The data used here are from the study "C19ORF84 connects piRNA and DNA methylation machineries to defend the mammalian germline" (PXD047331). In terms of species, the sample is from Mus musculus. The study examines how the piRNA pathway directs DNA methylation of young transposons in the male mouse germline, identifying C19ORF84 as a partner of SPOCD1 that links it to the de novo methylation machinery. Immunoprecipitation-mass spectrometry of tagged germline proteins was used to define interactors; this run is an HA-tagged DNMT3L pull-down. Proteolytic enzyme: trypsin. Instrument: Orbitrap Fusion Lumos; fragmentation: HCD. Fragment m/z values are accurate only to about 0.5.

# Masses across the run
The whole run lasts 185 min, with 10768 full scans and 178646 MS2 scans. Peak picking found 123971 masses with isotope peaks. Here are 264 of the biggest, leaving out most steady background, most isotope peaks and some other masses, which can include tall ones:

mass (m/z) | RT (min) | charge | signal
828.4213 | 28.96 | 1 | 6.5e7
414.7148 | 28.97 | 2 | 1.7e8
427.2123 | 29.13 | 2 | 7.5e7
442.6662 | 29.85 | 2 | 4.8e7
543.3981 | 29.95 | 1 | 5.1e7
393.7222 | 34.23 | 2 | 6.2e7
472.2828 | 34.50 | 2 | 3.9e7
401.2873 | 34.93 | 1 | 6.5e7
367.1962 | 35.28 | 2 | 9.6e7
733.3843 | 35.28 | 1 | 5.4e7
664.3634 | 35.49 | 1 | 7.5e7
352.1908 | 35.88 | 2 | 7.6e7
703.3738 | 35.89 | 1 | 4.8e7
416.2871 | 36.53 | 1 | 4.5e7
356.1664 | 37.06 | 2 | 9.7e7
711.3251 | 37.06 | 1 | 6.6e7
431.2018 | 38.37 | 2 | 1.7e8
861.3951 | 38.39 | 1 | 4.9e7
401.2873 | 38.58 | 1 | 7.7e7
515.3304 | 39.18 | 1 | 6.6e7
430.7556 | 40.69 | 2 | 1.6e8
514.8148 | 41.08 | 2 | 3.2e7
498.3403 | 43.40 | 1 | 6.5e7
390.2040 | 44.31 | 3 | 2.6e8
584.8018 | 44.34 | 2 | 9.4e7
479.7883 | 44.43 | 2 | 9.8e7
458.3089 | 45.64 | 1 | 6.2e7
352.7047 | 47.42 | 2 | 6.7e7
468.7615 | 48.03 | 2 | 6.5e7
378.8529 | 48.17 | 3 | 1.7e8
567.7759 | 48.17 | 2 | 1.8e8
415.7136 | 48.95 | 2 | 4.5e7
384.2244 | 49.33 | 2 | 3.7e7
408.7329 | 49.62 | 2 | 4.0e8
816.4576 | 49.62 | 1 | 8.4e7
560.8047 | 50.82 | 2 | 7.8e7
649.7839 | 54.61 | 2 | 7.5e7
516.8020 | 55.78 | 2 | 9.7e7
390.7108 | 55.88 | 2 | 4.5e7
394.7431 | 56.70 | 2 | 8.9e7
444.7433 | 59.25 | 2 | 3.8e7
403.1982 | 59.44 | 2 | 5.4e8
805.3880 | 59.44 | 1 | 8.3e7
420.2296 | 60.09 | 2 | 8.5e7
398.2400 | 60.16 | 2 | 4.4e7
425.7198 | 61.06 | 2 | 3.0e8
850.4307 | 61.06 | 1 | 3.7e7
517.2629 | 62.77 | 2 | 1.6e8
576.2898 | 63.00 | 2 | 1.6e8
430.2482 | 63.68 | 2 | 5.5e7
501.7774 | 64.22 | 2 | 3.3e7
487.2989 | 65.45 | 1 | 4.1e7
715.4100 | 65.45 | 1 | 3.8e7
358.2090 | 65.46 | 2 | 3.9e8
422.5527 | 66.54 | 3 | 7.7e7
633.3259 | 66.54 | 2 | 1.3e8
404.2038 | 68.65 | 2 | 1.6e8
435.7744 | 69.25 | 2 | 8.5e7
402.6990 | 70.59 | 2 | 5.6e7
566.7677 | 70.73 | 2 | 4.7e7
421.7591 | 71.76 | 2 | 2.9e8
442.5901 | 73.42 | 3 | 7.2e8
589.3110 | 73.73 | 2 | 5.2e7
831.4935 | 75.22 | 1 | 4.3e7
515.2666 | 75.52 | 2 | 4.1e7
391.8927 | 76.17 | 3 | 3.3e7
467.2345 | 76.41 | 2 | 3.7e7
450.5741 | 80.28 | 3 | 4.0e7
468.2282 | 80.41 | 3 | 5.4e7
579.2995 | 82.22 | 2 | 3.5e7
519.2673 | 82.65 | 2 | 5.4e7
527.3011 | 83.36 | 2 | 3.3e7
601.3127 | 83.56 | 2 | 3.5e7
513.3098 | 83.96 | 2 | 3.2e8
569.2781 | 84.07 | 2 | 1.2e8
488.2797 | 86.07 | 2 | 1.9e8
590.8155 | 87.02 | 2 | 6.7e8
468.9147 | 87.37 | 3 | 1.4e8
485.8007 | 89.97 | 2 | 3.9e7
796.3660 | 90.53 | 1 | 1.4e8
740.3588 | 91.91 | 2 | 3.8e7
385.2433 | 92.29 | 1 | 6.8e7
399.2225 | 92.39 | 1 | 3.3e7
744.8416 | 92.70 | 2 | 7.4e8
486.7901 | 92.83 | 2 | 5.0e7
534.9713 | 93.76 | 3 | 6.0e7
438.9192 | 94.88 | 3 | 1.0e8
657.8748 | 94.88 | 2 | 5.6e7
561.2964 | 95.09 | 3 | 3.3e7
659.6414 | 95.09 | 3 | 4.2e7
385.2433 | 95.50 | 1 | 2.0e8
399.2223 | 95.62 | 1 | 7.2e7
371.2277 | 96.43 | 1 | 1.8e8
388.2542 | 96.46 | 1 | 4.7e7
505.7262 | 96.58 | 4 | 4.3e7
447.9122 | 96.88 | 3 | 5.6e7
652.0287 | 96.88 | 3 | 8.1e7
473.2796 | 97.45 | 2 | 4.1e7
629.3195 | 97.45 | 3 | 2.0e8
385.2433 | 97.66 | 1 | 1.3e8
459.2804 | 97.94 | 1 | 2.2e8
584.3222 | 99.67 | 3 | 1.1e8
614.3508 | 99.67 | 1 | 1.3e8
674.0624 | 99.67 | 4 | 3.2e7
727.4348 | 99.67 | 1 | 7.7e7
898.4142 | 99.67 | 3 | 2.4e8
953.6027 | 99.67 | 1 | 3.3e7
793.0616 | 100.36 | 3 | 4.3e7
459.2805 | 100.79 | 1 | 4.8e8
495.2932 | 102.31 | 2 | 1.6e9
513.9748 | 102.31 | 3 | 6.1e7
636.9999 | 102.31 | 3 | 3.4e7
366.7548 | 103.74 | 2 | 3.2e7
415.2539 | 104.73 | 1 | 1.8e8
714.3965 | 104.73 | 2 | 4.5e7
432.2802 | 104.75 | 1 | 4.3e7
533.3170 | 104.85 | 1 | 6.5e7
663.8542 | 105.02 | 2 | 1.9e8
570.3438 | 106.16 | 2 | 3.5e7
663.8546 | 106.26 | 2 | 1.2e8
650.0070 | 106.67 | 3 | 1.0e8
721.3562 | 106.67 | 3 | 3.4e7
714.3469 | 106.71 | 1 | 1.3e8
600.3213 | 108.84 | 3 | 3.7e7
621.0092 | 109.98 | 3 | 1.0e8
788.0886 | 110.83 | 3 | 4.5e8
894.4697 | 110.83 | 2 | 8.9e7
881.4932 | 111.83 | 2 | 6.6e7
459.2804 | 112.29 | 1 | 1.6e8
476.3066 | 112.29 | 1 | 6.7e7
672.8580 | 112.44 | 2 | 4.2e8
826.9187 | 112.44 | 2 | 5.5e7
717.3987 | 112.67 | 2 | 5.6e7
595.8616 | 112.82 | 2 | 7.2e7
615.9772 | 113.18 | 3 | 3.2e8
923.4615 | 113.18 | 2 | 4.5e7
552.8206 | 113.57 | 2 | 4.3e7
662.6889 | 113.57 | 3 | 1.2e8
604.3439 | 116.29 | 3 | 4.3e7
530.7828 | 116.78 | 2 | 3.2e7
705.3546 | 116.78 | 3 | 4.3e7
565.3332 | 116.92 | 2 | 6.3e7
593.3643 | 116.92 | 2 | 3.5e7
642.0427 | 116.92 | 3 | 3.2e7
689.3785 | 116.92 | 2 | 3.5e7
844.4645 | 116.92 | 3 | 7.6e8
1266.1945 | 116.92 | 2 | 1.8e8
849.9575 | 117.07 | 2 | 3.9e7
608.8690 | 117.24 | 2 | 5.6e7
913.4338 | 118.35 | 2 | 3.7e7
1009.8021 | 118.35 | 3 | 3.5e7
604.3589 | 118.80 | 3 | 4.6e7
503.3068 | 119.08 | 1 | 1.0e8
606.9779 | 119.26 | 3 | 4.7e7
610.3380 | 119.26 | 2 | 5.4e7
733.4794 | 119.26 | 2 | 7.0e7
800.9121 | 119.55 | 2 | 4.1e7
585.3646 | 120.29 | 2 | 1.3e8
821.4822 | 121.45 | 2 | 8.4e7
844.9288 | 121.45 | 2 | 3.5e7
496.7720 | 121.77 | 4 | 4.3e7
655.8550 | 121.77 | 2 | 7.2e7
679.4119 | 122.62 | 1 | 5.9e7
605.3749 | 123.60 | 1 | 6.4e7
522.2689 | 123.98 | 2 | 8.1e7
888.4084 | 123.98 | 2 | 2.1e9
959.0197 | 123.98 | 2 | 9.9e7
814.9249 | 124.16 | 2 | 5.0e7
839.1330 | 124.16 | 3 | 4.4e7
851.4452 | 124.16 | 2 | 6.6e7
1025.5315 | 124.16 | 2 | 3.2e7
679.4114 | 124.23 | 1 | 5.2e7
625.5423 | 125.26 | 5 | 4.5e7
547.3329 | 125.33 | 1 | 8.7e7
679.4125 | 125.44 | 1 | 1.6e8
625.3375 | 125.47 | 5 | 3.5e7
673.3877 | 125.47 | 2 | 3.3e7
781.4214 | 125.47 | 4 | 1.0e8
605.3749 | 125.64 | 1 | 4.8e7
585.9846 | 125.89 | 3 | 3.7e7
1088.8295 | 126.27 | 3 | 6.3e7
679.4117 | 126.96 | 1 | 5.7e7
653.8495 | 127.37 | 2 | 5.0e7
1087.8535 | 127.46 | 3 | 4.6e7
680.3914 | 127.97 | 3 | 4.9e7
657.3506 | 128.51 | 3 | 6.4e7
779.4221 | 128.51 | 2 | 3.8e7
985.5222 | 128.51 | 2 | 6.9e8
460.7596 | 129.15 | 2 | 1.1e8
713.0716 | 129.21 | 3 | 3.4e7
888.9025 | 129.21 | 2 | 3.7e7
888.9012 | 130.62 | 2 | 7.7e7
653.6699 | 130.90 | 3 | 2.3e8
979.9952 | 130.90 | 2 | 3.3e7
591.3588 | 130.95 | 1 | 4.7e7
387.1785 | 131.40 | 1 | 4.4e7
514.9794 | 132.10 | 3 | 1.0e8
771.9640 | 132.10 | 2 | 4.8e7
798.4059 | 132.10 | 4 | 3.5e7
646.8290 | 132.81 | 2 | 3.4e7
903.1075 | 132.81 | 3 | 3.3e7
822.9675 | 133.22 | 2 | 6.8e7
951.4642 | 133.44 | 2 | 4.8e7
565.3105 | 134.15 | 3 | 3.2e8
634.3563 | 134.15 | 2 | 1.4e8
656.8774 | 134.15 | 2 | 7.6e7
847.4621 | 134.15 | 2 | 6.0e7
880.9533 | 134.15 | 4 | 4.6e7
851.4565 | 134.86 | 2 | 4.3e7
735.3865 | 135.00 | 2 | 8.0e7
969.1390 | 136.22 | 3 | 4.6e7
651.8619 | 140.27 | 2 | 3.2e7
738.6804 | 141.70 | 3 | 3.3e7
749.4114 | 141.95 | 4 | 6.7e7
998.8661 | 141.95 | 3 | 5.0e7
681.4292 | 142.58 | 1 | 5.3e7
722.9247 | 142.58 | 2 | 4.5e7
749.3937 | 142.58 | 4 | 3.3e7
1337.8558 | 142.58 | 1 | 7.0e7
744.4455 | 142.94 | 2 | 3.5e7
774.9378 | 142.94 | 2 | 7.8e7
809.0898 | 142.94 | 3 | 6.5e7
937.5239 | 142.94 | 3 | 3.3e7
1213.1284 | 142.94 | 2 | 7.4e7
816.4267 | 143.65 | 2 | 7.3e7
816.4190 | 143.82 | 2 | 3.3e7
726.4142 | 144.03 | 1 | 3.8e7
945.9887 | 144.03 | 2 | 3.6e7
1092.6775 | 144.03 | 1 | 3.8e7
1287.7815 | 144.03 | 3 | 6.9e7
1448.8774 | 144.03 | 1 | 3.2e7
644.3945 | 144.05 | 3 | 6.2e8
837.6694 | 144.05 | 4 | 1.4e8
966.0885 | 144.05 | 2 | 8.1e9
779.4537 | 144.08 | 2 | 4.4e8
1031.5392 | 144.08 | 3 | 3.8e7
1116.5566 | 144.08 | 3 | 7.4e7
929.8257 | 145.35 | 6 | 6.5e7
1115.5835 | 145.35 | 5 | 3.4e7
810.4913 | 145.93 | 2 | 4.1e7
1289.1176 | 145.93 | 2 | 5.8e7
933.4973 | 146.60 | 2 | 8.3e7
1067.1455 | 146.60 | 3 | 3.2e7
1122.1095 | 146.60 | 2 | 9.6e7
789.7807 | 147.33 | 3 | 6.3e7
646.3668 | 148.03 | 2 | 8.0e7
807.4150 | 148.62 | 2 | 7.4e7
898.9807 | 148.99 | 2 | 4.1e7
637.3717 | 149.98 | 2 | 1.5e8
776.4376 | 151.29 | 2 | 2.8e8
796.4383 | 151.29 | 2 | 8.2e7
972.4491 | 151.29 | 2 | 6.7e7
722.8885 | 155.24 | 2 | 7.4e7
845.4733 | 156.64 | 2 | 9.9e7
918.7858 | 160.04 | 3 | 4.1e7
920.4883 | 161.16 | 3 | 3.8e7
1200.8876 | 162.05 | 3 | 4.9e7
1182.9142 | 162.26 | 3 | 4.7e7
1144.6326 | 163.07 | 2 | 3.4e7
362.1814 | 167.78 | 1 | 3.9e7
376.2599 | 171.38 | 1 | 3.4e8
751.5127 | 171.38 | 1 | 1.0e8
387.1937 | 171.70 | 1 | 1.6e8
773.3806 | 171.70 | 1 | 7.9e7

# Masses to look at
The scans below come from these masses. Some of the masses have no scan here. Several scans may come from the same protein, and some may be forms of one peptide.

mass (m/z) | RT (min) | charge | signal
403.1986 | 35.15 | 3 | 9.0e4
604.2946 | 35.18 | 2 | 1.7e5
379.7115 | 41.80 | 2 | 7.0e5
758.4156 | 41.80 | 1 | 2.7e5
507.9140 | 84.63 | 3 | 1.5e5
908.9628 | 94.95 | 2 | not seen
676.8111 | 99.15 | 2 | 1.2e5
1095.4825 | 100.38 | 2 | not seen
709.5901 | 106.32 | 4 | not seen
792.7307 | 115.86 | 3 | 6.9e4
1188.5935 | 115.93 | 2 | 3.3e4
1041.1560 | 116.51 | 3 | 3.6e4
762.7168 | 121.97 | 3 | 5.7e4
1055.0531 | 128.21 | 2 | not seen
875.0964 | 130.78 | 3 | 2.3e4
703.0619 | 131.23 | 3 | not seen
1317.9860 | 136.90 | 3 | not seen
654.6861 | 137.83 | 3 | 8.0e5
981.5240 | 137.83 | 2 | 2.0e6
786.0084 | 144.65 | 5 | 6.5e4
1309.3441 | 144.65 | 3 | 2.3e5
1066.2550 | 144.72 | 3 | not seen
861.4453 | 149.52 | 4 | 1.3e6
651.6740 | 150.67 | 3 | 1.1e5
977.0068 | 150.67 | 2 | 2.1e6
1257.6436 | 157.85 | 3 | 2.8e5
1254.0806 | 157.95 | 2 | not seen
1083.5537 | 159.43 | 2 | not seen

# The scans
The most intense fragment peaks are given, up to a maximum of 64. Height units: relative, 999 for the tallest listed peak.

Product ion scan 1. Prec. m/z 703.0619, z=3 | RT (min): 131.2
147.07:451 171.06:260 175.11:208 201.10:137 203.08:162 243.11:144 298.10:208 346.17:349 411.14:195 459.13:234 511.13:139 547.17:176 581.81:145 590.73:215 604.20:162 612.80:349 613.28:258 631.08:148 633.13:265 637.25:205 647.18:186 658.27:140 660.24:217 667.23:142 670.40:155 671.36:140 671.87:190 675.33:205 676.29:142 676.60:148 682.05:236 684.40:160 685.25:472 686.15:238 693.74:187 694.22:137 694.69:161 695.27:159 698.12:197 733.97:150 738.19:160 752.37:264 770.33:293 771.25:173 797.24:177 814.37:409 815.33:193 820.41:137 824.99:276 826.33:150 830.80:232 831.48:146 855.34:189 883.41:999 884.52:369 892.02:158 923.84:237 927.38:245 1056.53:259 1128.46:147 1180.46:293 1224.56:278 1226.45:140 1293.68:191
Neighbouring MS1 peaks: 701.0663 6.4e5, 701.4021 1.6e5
Fragment ions: 175.11 y1+; 346.17 y3+; 459.13 y4+; 581.81 b11-H2O++; 590.73 b11++; 612.80 y11++; 647.18 b12++; 770.33 b7+; 771.25 b7+ isotope; 814.37 y7+; 815.33 y7+ isotope; 824.99 b15++; 883.41 b8+; 884.52 b8+ isotope; 927.38 y8+; 1056.53 y9+; 1180.46 b11+; 1224.56 y11+; 1293.68 b12+
Ranking:
* VRQDLASLPAELINQIGNR [0.98]
Protein: Nucleus accumbens-associated protein 1 (Nacc1, Q7TSZ8)

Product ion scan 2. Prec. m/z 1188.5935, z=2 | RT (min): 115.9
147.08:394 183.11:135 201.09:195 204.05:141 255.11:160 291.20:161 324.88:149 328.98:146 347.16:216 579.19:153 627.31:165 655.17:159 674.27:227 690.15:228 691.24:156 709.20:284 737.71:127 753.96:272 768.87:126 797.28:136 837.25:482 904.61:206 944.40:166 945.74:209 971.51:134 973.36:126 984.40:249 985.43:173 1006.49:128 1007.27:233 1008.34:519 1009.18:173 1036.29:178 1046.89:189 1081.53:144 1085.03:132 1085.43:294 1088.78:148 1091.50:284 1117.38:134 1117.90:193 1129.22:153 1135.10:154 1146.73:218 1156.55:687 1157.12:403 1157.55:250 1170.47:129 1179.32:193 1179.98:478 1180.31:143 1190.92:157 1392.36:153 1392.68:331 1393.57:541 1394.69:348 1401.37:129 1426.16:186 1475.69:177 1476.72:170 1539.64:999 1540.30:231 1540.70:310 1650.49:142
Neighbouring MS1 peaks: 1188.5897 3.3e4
Fragment ions: 147.08 y1+; 183.11 a2+; 579.19 b6-NH3+; 690.15 y6+; 709.20 b7+; 837.25 y7+; 984.40 y8+; 985.43 y8+ isotope; 1085.43 y9+; 1156.55 y10+; 1392.68 b14+; 1539.64 y14+
Ranking:
* LPIGNTIQPSQAATFM[Oxidation]N[Deamidated]DAIEK [0.30]
* another sequence or form [0.70]
Protein: U4/U6 small nuclear ribonucleoprotein Prp3 (Prpf3, Q922U1), if the peptide is right

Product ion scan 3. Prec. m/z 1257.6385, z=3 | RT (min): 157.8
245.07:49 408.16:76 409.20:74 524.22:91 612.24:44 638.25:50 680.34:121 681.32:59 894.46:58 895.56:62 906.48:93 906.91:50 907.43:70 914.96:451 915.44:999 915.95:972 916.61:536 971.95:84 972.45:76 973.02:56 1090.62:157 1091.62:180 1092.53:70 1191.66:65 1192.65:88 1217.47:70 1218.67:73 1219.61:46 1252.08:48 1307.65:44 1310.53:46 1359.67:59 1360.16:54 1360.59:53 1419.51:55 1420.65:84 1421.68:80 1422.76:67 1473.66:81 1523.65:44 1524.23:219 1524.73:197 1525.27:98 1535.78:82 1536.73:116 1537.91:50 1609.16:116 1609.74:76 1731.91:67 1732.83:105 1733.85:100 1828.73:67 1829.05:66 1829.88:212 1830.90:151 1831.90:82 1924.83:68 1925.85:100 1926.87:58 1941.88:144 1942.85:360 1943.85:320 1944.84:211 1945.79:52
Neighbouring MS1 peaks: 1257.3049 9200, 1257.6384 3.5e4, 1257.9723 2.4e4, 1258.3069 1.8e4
Fragment ions: 245.07 b2+; 408.16 b3+; 524.22 y4+; 612.24 b5+; 680.34 y6+; 681.32 y6+ isotope; 894.46 y8+; 915.44 y17++; 972.45 y18++; 1090.62 y10+; 1191.66 y11+; 1359.67 y25++; 1420.65 y13+; 1421.68 y13+ isotope; 1535.78 y14+; 1536.73 b28-H2O++; 1731.91 y16+; 1829.05 y17+; 1924.83 b17-NH3+; 1925.85 y18-NH3+; 1926.87 y18-NH3+ isotope; 1941.88 b17+; 1942.85 y18+; 1943.85 y18+ isotope
Ranking:
* EDYFGITNLVEHPAQLNPPVDNDTPVTLGVYLTK at M+1 [0.50]
* EDYFGITNLVEHPAQLN[Deamidated]PPVDNDTPVTLGVYLTK [0.20]
* EDYFGITNLVEHPAQLNPPVDN[Deamidated]DTPVTLGVYLTK [0.15]
* another sequence or form [0.15]
Protein: U4/U6 small nuclear ribonucleoprotein Prp3 (Prpf3, Q922U1)

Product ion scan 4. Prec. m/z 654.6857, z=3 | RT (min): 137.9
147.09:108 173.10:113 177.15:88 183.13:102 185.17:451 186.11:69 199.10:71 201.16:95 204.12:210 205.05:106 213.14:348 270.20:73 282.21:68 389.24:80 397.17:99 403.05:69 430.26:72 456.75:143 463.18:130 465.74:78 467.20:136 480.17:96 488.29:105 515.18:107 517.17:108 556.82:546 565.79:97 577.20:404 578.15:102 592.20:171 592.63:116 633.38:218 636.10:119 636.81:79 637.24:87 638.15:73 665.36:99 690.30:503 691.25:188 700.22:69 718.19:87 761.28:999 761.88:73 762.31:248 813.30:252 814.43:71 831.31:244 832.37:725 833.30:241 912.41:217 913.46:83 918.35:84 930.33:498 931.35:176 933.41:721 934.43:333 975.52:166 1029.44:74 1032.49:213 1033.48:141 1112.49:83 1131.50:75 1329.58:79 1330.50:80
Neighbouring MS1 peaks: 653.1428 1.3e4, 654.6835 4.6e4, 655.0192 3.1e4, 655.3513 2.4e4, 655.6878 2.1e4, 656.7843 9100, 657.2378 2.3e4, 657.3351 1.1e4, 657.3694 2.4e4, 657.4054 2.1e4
Fragment ions: 147.09 y1+; 185.17 a2+; 204.12 y2+; 213.14 b2+; 270.20 b3+; 389.24 a4+; 456.75 b9-H2O++; 463.18 y4+; 465.74 b9++; 467.20 y9++; 515.18 b10++; 517.17 y10++; 556.82 b11-H2O++; 565.79 b11++; 577.20 y5+; 578.15 y5+ isotope; 633.38 b6+; 636.81 b13++; 665.36 y13++; 690.30 y6+; 691.25 y6+ isotope; 761.28 y7+; 813.30 b8-H2O+; 831.31 b8+; 832.37 y8+; 833.30 y8+ isotope; 912.41 b9-H2O+; 913.46 b9-H2O+ isotope; 930.33 b9+; 931.35 b9+ isotope; 933.41 y9+; 934.43 y9+ isotope; 1029.44 b10+; 1032.49 y10+; 1033.48 y10+ isotope; 1112.49 b11-H2O+; 1131.50 y11+; 1329.58 y13+; 1330.50 y13+ isotope
Ranking:
* VLGFSEPTVVTAALNC[Carbamidomethyl]VGK [0.99]
Protein: U4/U6 small nuclear ribonucleoprotein Prp3 (Prpf3, Q922U1)

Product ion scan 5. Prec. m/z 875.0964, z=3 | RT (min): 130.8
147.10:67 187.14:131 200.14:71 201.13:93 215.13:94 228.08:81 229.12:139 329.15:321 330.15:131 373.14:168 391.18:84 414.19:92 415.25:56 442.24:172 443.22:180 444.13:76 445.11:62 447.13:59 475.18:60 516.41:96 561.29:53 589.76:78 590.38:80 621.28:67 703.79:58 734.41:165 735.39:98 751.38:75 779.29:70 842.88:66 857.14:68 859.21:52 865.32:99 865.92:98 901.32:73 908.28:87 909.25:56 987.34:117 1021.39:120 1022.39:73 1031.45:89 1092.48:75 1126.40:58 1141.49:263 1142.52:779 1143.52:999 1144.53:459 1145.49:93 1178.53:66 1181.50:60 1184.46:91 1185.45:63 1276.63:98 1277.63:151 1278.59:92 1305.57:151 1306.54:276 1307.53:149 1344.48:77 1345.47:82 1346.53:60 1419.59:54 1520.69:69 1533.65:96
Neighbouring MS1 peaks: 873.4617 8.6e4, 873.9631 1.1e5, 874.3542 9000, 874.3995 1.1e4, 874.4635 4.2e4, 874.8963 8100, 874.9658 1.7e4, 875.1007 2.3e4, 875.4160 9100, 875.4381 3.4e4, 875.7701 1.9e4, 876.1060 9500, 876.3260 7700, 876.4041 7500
Fragment ions: 147.10 y1+; 187.14 y3++; 201.13 b2+; 373.14 y3+; 516.41 b10++; 589.76 b11++; 621.28 b6+; 734.41 b7+; 735.39 b7+ isotope; 779.29 y6+; 908.28 y7+; 909.25 y7+ isotope; 1021.39 y8+; 1022.39 y8+ isotope; 1031.45 b10+; 1178.53 b11+; 1184.46 y9+; 1185.45 y9+ isotope; 1277.63 b12+; 1278.59 b12+ isotope; 1344.48 y10+; 1345.47 y10+ isotope; 1419.59 b13-H2O+
Ranking:
* SILGHILPEAM[Oxidation]VC[Carbamidomethyl]YLENYEPEK at M+2 [0.98]
Protein: DnaJ heat shock protein family (Hsp40) member C13 (Dnajc13, D4AFX7)

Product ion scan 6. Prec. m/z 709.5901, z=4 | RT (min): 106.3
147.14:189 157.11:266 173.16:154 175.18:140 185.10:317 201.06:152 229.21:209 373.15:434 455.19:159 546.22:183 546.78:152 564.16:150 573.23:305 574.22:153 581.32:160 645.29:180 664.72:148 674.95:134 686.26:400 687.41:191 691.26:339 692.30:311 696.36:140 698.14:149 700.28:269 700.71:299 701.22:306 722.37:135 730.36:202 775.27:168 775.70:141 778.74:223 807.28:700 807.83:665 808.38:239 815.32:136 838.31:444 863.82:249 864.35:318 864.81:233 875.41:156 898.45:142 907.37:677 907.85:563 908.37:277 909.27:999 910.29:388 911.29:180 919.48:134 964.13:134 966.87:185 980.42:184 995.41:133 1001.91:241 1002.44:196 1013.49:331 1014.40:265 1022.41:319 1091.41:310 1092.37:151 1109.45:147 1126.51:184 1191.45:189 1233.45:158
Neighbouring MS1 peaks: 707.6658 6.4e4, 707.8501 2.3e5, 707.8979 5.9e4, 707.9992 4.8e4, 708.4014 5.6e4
Fragment ions: 147.14 y1+; 157.11 a2+; 185.10 b2+; 373.15 y3+; 455.19 b8++; 573.23 y5+; 574.22 y5+ isotope; 674.95 b13-H2O++; 686.26 y6+; 687.41 y6+ isotope; 691.26 b6-H2O+; 778.74 y14++ or b22+++; 807.28 y15++; 815.32 y7-H2O+; 838.31 b7+; 864.35 y16++; 898.45 y17-H2O++; 907.37 y17++; 909.27 b8+; 910.29 b8+ isotope; 964.13 y18++; 966.87 b18++; 1001.91 b19++; 1022.41 b9+; 1091.41 b10-H2O+; 1092.37 b10-H2O+ isotope; 1109.45 b10+; 1233.45 y11+
Ranking:
* ALEHEEEALSLGSVHEAEAM[Oxidation]LAEPEK [0.99]
Protein: GPI-anchor transamidase component PIGS (Pigs, Q6PD26)

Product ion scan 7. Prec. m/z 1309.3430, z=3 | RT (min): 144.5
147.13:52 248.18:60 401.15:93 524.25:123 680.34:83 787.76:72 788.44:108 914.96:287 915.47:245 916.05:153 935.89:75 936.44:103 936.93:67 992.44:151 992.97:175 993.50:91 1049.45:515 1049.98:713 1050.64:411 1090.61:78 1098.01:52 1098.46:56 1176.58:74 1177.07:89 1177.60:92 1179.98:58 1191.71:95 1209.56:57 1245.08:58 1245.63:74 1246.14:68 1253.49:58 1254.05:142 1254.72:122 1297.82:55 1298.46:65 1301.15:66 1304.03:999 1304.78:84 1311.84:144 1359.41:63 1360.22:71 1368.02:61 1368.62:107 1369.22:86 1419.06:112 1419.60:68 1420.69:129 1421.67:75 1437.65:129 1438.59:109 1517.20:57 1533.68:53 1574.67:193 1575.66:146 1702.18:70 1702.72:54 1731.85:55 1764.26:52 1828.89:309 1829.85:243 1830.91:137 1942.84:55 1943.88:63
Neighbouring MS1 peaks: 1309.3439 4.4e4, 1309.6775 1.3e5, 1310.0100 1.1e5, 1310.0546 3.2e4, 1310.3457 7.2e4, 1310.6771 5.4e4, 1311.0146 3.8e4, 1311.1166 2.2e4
Fragment ions: 147.13 y1+; 248.18 y2+; 401.15 b3+; 524.25 y4+; 680.34 y6+; 787.76 b13++; 914.96 y17++; 936.44 b16++; 992.97 b17++; 993.50 y9+; 1049.98 b18++; 1090.61 y10+; 1098.46 b19++; 1177.07 y22++; 1191.71 y11+; 1209.56 b10+; 1254.05 b22++; 1368.62 b24++; 1419.06 b25++; 1419.60 b12-H2O+; 1420.69 y13+; 1421.67 y13+ isotope; 1437.65 b12+; 1438.59 b12+ isotope; 1517.20 b27++; 1574.67 b13+; 1575.66 b13+ isotope; 1731.85 y16+; 1828.89 y17+; 1829.85 y17+ isotope; 1942.84 y18+; 1943.88 y18+ isotope
Ranking:
* REDYFGITNLVEHPAQLNPPVDNDTPVTLGVYLTK [0.99]
Protein: U4/U6 small nuclear ribonucleoprotein Prp3 (Prpf3, Q922U1)

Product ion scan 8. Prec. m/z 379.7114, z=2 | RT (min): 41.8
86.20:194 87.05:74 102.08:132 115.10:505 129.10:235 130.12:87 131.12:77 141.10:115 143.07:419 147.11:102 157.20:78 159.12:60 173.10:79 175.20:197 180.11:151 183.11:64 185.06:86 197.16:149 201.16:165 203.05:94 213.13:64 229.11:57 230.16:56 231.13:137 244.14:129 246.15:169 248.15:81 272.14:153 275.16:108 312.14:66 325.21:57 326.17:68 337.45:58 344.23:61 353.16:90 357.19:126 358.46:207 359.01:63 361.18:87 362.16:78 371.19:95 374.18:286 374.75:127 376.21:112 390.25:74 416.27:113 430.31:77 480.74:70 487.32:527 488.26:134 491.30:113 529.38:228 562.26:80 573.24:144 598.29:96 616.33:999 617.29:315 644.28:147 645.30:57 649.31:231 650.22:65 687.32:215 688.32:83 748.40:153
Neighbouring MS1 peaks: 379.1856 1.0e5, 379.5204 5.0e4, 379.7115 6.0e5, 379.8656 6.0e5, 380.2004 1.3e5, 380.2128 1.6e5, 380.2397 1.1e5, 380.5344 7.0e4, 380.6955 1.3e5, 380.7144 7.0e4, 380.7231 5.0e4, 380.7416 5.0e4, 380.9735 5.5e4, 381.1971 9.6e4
Fragment ions: 86.20 immonium L/I; 115.10 a2+; 143.07 b2+; 175.20 y1+; 229.11 y2-NH3+; 244.14 a3+; 246.15 y2+; 272.14 b3+; 344.23 y6++; 357.19 y3-NH3+ or a4+; 374.18 y3+; 487.32 y4+; 488.26 y4+ isotope; 598.29 y5-H2O+; 616.33 y5+; 617.29 y5+ isotope; 687.32 y6+; 688.32 y6+ isotope
Ranking:
* AAELQAR [0.95]
Protein: U4/U6 small nuclear ribonucleoprotein Prp3 (Prpf3, Q922U1)

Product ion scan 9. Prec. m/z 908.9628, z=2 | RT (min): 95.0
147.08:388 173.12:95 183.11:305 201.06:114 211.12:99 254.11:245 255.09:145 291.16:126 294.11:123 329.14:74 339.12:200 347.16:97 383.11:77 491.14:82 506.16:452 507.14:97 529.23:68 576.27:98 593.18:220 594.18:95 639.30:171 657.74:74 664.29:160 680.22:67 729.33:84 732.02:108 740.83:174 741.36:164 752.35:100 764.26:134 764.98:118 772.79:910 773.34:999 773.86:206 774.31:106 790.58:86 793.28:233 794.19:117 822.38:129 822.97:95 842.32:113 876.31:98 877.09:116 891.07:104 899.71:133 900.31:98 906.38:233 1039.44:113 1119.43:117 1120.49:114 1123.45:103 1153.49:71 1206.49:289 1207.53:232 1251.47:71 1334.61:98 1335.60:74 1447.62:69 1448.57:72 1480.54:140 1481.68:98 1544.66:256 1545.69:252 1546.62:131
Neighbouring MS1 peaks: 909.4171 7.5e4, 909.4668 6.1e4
Fragment ions: 147.08 y1+; 173.12 b2+; 254.11 b3-H2O+; 294.11 y2+; 506.16 y4+; 507.14 y4+ isotope; 576.27 y5-NH3+; 593.18 y5+; 594.18 y5+ isotope; 664.29 y6+; 680.22 b7-NH3+; 773.34 y14++; 793.28 y7+; 794.19 y7+ isotope; 822.38 y15++; 899.71 precursor-H2O++; 906.38 y8+; 1119.43 y10+; 1206.49 y11+; 1207.53 y11+ isotope; 1334.61 y12+; 1335.60 y12+ isotope; 1447.62 y13+; 1448.57 y13+ isotope; 1544.66 y14+; 1545.69 y14+ isotope
Ranking:
* ATVPLQSNVIEASPDM[Oxidation]K at M+1 [0.98]
Protein: DnaJ heat shock protein family (Hsp40) member C13 (Dnajc13, D4AFX7)

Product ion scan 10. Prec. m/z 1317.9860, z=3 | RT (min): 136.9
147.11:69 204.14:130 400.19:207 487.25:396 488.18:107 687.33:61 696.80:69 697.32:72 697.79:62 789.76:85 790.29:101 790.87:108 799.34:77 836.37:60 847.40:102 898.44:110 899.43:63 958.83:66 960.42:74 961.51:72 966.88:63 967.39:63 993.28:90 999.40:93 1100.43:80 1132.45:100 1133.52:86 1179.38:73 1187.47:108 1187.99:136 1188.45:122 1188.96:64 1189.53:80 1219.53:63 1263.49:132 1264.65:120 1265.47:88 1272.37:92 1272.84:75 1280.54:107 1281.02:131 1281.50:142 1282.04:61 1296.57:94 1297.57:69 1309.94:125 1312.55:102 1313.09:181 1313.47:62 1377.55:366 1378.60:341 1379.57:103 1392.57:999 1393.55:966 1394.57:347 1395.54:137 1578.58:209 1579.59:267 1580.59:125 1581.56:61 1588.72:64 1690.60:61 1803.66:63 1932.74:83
Fragment ions: 147.11 y1+; 204.14 y2+; 400.19 y4+; 487.25 y5+; 488.18 y5+ isotope; 687.33 y7+; 696.80 y13++; 790.29 y14++; 799.34 b8+; 847.40 y8+; 898.44 b9+; 899.43 b9+ isotope; 960.42 y9+; 966.88 b18++; 999.40 b10+; 1100.43 b11+; 1132.45 y11+; 1133.52 y11+ isotope; 1187.99 b22++; 1263.49 b12+; 1264.65 b12+ isotope; 1281.02 b23++; 1377.55 b13+; 1378.60 b13+ isotope; 1392.57 y13+; 1393.55 y13+ isotope; 1578.58 y14+; 1588.72 b15+; 1803.66 y16-NH3+
Ranking:
* VFSVGTHAVTTYNPNTLEVTNQWPYGDIC[Carbamidomethyl]SISPVGK [0.99]
Protein: DnaJ heat shock protein family (Hsp40) member C13 (Dnajc13, D4AFX7)

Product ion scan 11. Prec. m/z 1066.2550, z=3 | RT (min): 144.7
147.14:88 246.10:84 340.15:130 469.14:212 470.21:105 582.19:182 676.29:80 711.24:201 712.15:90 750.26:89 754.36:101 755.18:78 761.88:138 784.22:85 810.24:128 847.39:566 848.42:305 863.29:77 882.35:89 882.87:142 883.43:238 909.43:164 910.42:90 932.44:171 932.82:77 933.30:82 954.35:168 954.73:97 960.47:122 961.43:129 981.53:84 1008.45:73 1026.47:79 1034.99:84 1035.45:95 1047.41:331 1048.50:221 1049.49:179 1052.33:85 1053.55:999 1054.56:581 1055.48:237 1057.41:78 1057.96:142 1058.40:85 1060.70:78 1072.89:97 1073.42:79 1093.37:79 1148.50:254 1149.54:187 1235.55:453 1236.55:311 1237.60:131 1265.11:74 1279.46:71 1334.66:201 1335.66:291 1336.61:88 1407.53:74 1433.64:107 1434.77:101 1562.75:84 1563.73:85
Fragment ions: 147.14 y1+; 246.10 y2+; 750.26 y6+; 754.36 b7+; 761.88 b14++; 847.39 y7+; 848.42 y7+ isotope; 882.87 b16++; 883.43 b8+; 932.44 b17++; 954.35 b9+; 960.47 y8+; 981.53 b18++; 1035.45 b10-H2O+; 1047.41 y9+; 1048.50 y9+ isotope; 1053.55 b10+; 1054.56 b10+ isotope; 1072.89 y19++; 1148.50 y10+; 1149.54 y10+ isotope; 1235.55 y11+; 1236.55 y11+ isotope; 1279.46 b24-H2O++; 1334.66 y12+; 1433.64 y13+; 1434.77 y13+ isotope; 1562.75 y14+; 1563.73 y14+ isotope
Ranking:
* KLAQEALEAVPQNEIEVVSTSLPELYVVK [0.99]
Protein: Periodic tryptophan protein 2 homolog (Pwp2, Q8BU03)

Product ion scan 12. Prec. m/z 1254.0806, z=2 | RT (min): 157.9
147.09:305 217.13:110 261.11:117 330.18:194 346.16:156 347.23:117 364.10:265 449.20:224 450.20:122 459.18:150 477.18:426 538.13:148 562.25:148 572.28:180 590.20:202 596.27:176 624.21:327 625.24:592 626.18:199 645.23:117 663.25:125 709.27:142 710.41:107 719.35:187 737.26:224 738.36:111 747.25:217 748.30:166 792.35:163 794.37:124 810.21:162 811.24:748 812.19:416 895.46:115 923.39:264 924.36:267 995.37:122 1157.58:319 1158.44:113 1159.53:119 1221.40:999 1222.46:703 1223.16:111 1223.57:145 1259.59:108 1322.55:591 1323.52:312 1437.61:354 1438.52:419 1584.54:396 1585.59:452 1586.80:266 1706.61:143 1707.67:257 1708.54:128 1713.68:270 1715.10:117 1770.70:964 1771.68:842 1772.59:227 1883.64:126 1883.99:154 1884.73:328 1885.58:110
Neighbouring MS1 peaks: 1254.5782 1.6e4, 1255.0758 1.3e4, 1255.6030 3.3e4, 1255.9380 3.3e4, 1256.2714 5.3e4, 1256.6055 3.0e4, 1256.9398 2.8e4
Fragment ions: 217.13 b2-H2O+; 346.16 b3-H2O+; 364.10 b3+; 449.20 a4+; 459.18 b4-H2O+; 477.18 b4+; 538.13 y4+; 596.27 a5+; 624.21 b5+; 625.24 y5+; 626.18 y5+ isotope; 709.27 a6+; 719.35 b6-H2O+; 737.26 b6+; 738.36 b6+ isotope; 794.37 b7+; 811.24 y6+; 812.19 y6+ isotope; 895.46 a8+; 923.39 b8+; 924.36 y7+; 995.37 y8+; 1221.40 y10+; 1222.46 y10+ isotope; 1322.55 y11+; 1323.52 y11+ isotope; 1437.61 y12+; 1584.54 y13+; 1585.59 y13+ isotope; 1713.68 y14+; 1770.70 y15+; 1771.68 y15+ isotope; 1883.99 y16+
Ranking:
* FSEIFLGEFDTPEAIWSSEM[Oxidation]R [0.99]
Protein: DnaJ heat shock protein family (Hsp40) member C13 (Dnajc13, D4AFX7)

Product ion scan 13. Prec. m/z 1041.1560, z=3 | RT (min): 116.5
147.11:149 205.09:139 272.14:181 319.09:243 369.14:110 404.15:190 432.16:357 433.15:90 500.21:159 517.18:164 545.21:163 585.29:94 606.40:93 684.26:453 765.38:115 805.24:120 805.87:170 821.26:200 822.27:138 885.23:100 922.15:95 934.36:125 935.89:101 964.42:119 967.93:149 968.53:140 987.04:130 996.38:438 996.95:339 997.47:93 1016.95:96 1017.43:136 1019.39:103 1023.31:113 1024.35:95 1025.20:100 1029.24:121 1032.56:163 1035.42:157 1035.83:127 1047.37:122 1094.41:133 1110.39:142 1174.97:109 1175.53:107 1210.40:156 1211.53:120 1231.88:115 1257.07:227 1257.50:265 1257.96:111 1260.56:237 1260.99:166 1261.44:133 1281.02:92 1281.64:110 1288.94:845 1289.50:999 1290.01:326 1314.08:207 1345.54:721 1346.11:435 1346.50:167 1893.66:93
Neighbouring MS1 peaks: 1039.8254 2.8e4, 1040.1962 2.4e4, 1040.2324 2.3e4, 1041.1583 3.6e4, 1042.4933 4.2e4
Fragment ions: 205.09 b2+; 272.14 y2+; 319.09 b3+; 404.15 a4+; 432.16 b4+; 433.15 b4+ isotope; 545.21 b5+; 684.26 y6+; 805.87 y14++; 821.26 y7+; 934.36 y8+; 967.93 y17++; 996.38 y18++; 1017.43 b10+; 1035.42 precursor-H2O+++; 1047.37 y9+; 1094.41 b21++; 1110.39 y20++; 1174.97 y21++; 1231.88 y22++; 1260.99 y23++; 1289.50 y24++; 1345.54 y25++
Ranking:
* GM[Oxidation]NLLGGDENLGPEVGM[Oxidation]QETLLHPGEEPR [0.99]
Protein: Protein SON (Son, Q9QX47)

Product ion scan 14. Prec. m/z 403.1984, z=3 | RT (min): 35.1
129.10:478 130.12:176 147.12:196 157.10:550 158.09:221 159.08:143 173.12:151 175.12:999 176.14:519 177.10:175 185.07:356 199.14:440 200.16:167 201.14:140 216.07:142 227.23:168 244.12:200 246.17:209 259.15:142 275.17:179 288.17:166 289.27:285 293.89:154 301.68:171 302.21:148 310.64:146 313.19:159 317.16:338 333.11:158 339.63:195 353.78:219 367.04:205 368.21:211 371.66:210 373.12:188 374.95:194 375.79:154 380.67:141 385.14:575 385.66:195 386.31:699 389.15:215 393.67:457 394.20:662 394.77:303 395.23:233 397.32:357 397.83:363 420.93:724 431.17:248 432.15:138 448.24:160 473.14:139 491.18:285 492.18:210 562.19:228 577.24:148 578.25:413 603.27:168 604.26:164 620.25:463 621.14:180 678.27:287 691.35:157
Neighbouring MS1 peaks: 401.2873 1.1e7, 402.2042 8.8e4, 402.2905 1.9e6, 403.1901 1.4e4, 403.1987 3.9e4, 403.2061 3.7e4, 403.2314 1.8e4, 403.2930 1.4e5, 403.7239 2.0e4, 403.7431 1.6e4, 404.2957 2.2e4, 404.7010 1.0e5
Fragment ions: 157.10 y1-H2O+; 175.12 y1+; 246.17 y2+; 289.27 b5++; 317.16 y3+; 353.78 b6++; 389.15 b7++; 397.32 precursor-H2O+++; 431.17 y4+; 448.24 b4+; 577.24 b5+
Ranking:
* [Gln->pyro-Glu]-QKAHEEANAAR [0.99]
Protein: U4/U6 small nuclear ribonucleoprotein Prp3 (Prpf3, Q922U1)

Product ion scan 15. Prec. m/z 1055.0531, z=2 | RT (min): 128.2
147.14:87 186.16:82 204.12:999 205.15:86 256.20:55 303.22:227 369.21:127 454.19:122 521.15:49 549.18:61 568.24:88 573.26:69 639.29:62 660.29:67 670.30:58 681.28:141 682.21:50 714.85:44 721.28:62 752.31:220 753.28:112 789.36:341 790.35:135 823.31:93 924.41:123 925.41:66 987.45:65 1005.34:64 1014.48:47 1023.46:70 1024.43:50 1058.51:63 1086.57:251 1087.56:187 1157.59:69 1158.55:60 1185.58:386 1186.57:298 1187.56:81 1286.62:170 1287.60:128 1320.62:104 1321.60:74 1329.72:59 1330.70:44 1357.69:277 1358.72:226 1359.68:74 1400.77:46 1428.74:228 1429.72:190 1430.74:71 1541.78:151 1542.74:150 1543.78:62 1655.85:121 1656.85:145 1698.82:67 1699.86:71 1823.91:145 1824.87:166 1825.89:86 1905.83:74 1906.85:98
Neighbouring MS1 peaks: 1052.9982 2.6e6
Fragment ions: 147.14 y1+; 186.16 y2-H2O+; 204.12 y2+; 256.20 b2+; 303.22 y3+; 369.21 b3+; 454.19 y4+; 568.24 y5+; 573.26 b5+; 660.29 b6+; 681.28 y6+; 682.21 y6+ isotope; 714.85 b14++; 752.31 y7+; 753.28 y7+ isotope; 789.36 b7+; 790.35 b7+ isotope; 823.31 y8+; 924.41 y9+; 925.41 y9+ isotope; 987.45 b9+; 1005.34 y10-H2O+; 1023.46 y10+; 1024.43 y10+ isotope; 1058.51 a10+; 1086.57 b10+; 1087.56 b10+ isotope; 1157.59 a11+; 1185.58 b11+; 1186.57 b11+ isotope; 1286.62 b12+; 1287.60 b12+ isotope; 1320.62 y13+; 1321.60 y13+ isotope; 1329.72 a13+; 1357.69 b13+; 1358.72 b13+ isotope; 1400.77 a14+; 1428.74 b14+; 1429.72 b14+ isotope; 1541.78 b15+; 1542.74 b15+ isotope; 1655.85 b16+; 1656.85 b16+ isotope; 1905.83 b18+; 1906.85 b18+ isotope
Ranking:
* RVLGFSEPTVVTAALNC[Trioxidation]VGK [0.90]
Protein: U4/U6 small nuclear ribonucleoprotein Prp3 (Prpf3, Q922U1)

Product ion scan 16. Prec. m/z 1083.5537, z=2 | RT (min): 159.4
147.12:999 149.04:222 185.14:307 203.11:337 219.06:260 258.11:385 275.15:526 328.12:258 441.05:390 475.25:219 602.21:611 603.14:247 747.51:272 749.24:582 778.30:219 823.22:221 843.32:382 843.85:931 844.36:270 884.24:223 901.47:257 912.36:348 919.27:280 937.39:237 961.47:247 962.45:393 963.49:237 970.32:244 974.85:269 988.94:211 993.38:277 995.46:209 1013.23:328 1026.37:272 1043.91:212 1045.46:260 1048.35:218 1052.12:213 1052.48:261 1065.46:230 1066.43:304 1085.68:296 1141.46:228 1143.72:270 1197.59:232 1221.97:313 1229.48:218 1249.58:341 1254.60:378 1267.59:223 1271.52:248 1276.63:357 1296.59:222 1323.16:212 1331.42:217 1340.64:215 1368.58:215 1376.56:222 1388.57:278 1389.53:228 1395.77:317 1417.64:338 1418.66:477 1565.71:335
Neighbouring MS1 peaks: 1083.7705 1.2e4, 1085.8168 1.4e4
Fragment ions: 147.12 y1+; 219.06 b2+; 258.11 y2-NH3+; 275.15 y2+; 602.21 y5+; 603.14 y5+ isotope; 749.24 y6+; 778.30 b7+; 843.85 y14++; 912.36 y7+; 1141.46 b10+; 1254.60 b11+; 1388.57 y11+; 1389.53 y11+ isotope; 1417.64 b12+
Ranking:
* AFFDPSLLHLLYFPDDQK [0.99]
Protein: GPI-anchor transamidase component PIGS (Pigs, Q6PD26)

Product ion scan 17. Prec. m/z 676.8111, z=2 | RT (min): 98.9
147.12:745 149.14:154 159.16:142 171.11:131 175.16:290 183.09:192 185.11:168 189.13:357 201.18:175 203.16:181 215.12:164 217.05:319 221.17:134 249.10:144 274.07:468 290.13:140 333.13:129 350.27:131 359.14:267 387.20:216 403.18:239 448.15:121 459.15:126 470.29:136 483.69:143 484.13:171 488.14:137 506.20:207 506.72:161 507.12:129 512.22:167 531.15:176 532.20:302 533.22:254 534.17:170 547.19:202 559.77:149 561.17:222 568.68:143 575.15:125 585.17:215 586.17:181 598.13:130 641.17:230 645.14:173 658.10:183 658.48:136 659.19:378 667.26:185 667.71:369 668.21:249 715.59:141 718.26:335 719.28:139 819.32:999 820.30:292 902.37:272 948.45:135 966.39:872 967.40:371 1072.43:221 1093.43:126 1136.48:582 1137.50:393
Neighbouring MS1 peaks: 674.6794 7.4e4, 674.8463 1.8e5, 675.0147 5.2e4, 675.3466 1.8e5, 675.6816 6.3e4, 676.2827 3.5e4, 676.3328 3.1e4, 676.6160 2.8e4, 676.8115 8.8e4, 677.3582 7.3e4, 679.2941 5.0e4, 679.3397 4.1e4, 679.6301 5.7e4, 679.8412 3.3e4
Fragment ions: 159.16 immonium W; 175.16 y1+; 189.13 a2+; 217.05 b2+; 274.07 b3+; 290.13 y2+; 359.14 a4+; 387.20 b4+; 403.18 y3+; 483.69 y7++; 506.20 a5+; 532.20 y4+; 568.68 y9++; 667.71 precursor-H2O++; 718.26 y5+; 719.28 y5+ isotope; 819.32 y6+; 820.30 y6+ isotope; 966.39 y7+; 967.40 y7+ isotope; 1136.48 y9+; 1137.50 y9+ isotope
Ranking:
* SEGLM[Oxidation]TWELDR [0.99]
Protein: GPI-anchor transamidase component PIGS (Pigs, Q6PD26)

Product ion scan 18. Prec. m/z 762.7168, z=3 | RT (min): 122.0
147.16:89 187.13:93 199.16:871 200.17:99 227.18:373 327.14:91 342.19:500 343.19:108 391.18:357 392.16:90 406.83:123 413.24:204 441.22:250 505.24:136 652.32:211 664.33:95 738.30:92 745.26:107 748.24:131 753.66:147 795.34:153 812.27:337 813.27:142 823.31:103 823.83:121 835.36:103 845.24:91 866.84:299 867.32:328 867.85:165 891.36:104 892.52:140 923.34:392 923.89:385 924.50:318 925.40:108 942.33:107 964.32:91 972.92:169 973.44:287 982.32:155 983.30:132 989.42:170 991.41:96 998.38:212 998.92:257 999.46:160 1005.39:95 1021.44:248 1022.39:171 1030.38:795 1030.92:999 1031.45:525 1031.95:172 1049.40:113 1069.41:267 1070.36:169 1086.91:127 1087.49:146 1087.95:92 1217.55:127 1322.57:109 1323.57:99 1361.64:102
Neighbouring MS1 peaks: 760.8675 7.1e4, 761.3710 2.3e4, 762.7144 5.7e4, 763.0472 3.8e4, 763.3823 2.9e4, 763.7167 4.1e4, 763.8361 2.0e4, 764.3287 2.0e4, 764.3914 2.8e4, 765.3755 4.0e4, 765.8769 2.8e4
Fragment ions: 147.16 y1+; 199.16 a2+; 227.18 b2+; 342.19 b3+; 391.18 y3+; 392.16 y3+ isotope; 406.83 y6++; 413.24 a4+; 441.22 b4+; 505.24 y4+; 652.32 y5+; 795.34 y14++ or y6-NH3+; 812.27 y6+; 813.27 y6+ isotope; 823.83 y15++; 835.36 b8+; 867.32 y16++; 891.36 b17++; 923.34 y17++; 925.40 y7+; 973.44 y18++; 982.32 y8+; 1021.44 b10+ or y19-H2O++; 1030.92 y19++; 1069.41 y9+; 1070.36 y9+ isotope; 1087.49 y20++; 1217.55 b12+; 1322.57 y12+; 1323.57 y12+ isotope; 1361.64 b14+
Ranking:
* LLDVLSGHEGPVSGLC[Carbamidomethyl]FNPM[Oxidation]K [0.99]
Protein: Periodic tryptophan protein 2 homolog (Pwp2, Q8BU03)

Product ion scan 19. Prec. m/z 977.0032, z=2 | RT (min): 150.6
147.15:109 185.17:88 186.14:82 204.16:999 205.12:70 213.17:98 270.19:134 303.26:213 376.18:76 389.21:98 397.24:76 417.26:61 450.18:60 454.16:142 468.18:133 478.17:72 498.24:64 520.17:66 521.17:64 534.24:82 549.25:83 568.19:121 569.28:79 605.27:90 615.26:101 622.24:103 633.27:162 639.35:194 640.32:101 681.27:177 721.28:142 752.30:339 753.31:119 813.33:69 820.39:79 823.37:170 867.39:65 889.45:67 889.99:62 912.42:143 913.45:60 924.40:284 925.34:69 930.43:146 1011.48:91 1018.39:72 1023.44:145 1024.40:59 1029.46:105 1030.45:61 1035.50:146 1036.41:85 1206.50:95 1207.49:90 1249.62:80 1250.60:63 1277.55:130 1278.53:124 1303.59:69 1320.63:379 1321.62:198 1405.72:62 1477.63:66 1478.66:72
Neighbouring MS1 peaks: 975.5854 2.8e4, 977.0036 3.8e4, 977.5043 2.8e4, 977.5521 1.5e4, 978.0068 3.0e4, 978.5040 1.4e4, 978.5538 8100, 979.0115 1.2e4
Compared with scan 4, this peptide measures about 9.04 Da lighter. Recurring here: that scan's b2+, b3+, b6+, b9+, b10+, y1+ and y2+. Shifted by that mass: scan 4's y4+ to 454.16, y5+ to 568.19, y6+ to 681.27, y7+ to 752.30, y8+ to 823.37.
Fragment ions: 147.15 y1+; 185.17 a2+; 204.16 y2+; 213.17 b2+; 270.19 b3+; 303.26 y3+; 389.21 a4+; 417.26 b4+; 454.16 y4+; 568.19 y5+; 605.27 a6+; 615.26 b6-H2O+; 633.27 b6+; 681.27 y6+; 752.30 y7+; 753.31 y7+ isotope; 813.33 b8-H2O+; 823.37 y8+; 912.42 b9-H2O+; 924.40 y9+; 925.34 y9+ isotope; 930.43 b9+; 1011.48 b10-H2O+; 1023.44 y10+; 1024.40 y10+ isotope; 1029.46 b10+; 1030.45 b10+ isotope; 1206.50 y12-NH3+; 1207.49 y12-NH3+ isotope; 1303.59 y13-NH3+; 1320.63 y13+; 1321.62 y13+ isotope
Ranking:
* VLGFSEPTVVTAALNC[Trioxidation]VGK [0.90]
Protein: U4/U6 small nuclear ribonucleoprotein Prp3 (Prpf3, Q922U1)

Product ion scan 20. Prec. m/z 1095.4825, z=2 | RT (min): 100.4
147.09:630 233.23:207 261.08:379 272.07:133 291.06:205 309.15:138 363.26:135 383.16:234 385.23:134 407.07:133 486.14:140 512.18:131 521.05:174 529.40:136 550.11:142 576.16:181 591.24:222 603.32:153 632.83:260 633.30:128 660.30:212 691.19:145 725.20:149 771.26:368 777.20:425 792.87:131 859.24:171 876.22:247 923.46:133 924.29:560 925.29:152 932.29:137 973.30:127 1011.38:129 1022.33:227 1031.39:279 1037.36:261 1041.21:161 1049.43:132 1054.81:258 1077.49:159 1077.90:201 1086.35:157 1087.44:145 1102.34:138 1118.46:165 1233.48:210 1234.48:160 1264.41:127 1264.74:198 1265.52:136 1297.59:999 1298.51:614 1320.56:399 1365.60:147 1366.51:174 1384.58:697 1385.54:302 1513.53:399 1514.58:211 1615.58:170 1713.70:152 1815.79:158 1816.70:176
Fragment ions: 261.08 b2+; 363.26 y3+; 576.16 b5+; 591.24 y5+; 660.30 b6-NH3+; 777.20 y6+; 876.22 b8-NH3+; 924.29 y7+; 925.29 y7+ isotope; 973.30 b9-NH3+; 1037.36 y8+; 1086.35 precursor-H2O++; 1297.59 y10+; 1298.51 y10+ isotope; 1366.51 y11-H2O+; 1384.58 y11+; 1385.54 y11+ isotope; 1513.53 y12+; 1514.58 y12+ isotope; 1713.70 b14+; 1815.79 y15+; 1816.70 y15+ isotope
Ranking:
* M[Oxidation]LNSNTESPYLM[Oxidation]WNNSTR [0.99]
Protein: DnaJ heat shock protein family (Hsp40) member C13 (Dnajc13, D4AFX7)

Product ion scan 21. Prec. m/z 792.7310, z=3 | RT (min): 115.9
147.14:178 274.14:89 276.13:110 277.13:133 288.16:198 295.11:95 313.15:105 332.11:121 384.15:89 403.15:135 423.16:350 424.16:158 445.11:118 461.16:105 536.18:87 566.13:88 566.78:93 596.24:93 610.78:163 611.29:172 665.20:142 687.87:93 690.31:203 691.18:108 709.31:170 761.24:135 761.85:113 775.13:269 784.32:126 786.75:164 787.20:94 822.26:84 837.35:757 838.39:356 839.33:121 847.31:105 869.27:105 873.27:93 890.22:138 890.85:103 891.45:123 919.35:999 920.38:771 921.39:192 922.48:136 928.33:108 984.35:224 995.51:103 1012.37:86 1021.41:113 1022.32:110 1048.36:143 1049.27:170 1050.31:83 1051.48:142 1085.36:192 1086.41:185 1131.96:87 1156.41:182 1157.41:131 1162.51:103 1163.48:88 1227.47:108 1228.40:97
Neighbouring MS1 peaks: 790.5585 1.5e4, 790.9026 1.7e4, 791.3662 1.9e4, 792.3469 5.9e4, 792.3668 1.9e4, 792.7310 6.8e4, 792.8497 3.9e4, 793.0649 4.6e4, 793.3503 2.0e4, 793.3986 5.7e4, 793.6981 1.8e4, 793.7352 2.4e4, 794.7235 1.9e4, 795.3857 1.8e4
Fragment ions: 147.14 y1+; 276.13 y2+; 288.16 y5++; 596.24 b6+; 611.29 b12++; 687.87 b14-H2O++; 690.31 y6+; 691.18 y6+ isotope; 709.31 b7+; 786.75 precursor-H2O+++; 837.35 b8+ or y7+; 890.85 y16++; 984.35 y8+; 1021.41 b10+; 1085.36 y9+; 1131.96 y21++; 1156.41 y10+; 1157.41 y10+ isotope; 1227.47 y11+; 1228.40 y11+ isotope
Ranking:
* LPIGNTIQPSQAATFM[Oxidation]N[Deamidated]DAIEK [0.65]
* another sequence or form [0.35]
Protein: U4/U6 small nuclear ribonucleoprotein Prp3 (Prpf3, Q922U1), if the peptide is right

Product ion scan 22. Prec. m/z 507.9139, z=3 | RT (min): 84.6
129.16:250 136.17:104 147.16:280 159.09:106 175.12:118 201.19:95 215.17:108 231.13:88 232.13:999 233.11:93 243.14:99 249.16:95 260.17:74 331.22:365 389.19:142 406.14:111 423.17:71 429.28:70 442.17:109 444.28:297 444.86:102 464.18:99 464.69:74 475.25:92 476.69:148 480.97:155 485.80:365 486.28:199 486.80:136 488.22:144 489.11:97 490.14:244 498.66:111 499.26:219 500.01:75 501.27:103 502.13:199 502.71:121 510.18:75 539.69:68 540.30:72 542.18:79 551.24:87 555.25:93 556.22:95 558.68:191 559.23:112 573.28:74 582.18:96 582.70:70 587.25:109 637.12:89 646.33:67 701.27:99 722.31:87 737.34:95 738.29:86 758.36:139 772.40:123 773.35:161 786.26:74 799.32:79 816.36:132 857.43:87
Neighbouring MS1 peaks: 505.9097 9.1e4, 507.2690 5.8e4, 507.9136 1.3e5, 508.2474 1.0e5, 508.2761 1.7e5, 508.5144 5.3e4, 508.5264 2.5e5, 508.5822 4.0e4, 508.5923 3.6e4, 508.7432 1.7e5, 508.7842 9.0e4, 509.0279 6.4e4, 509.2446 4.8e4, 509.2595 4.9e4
Fragment ions: none
Ranking: unknown

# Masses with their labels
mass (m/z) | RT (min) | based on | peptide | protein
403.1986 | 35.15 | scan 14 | [Gln->pyro-Glu]-QKAHEEANAAR | Prpf3
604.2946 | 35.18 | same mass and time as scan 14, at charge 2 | [Gln->pyro-Glu]-QKAHEEANAAR | Prpf3
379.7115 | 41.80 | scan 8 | AAELQAR | Prpf3
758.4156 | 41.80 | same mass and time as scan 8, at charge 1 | AAELQAR | Prpf3
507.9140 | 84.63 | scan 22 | unassigned | -
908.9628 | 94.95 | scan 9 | ATVPLQSNVIEASPDM[Oxidation]K at M+1 | Dnajc13
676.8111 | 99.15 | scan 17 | SEGLM[Oxidation]TWELDR | Pigs
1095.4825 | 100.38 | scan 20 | M[Oxidation]LNSNTESPYLM[Oxidation]WNNSTR | Dnajc13
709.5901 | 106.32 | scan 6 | ALEHEEEALSLGSVHEAEAM[Oxidation]LAEPEK | Pigs
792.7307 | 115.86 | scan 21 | LPIGNTIQPSQAATFM[Oxidation]N[Deamidated]DAIEK (uncertain) | Prpf3, if the peptide is right
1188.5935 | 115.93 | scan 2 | LPIGNTIQPSQAATFM[Oxidation]N[Deamidated]DAIEK (only a guess) | Prpf3, if the peptide is right
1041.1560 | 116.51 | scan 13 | GM[Oxidation]NLLGGDENLGPEVGM[Oxidation]QETLLHPGEEPR | Son
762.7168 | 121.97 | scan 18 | LLDVLSGHEGPVSGLC[Carbamidomethyl]FNPM[Oxidation]K | Pwp2
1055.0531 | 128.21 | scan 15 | RVLGFSEPTVVTAALNC[Trioxidation]VGK | Prpf3
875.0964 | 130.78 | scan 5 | SILGHILPEAM[Oxidation]VC[Carbamidomethyl]YLENYEPEK at M+2 | Dnajc13
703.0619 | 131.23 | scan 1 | VRQDLASLPAELINQIGNR | Nacc1
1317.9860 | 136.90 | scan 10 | VFSVGTHAVTTYNPNTLEVTNQWPYGDIC[Carbamidomethyl]SISPVGK | Dnajc13
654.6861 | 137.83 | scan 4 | VLGFSEPTVVTAALNC[Carbamidomethyl]VGK | Prpf3
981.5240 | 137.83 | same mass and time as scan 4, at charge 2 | VLGFSEPTVVTAALNC[Carbamidomethyl]VGK | Prpf3
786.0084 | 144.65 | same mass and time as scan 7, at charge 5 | REDYFGITNLVEHPAQLNPPVDNDTPVTLGVYLTK | Prpf3
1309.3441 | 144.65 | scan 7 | REDYFGITNLVEHPAQLNPPVDNDTPVTLGVYLTK | Prpf3
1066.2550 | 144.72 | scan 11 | KLAQEALEAVPQNEIEVVSTSLPELYVVK | Pwp2
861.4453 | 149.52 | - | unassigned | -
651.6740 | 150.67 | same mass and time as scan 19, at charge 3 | VLGFSEPTVVTAALNC[Trioxidation]VGK | Prpf3
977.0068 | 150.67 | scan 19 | VLGFSEPTVVTAALNC[Trioxidation]VGK | Prpf3
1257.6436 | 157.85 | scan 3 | EDYFGITNLVEHPAQLNPPVDNDTPVTLGVYLTK at M+1 (modification uncertain) | Prpf3
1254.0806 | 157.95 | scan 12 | FSEIFLGEFDTPEAIWSSEM[Oxidation]R | Dnajc13
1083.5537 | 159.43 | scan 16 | AFFDPSLLHLLYFPDDQK | Pigs

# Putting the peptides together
- Scans 3, 4, 7, 8, 14, 15 and 19: 6 peptides of U4/U6 small nuclear ribonucleoprotein Prp3 (Prpf3, Q922U1). These scans cover residues 21-40, 206-212, 408-442 and 508-518 of its 683 residues. Scans 2 and 21 may belong here too.
- Scans 5, 9, 10, 12 and 20: 5 peptides of DnaJ heat shock protein family (Hsp40) member C13 (Dnajc13, D4AFX7). These scans cover residues 27-62, 958-974, 1171-1213 and 1637-1654 of its 2248 residues.
- Scans 6, 16 and 17: 3 peptides of GPI-anchor transamidase component PIGS (Pigs, Q6PD26). These scans cover residues 111-136, 415-425 and 501-518 of its 555 residues.
- Scans 11 and 18: 2 peptides of Periodic tryptophan protein 2 homolog (Pwp2, Q8BU03). These scans cover residues 493-513 and 773-801 of its 919 residues.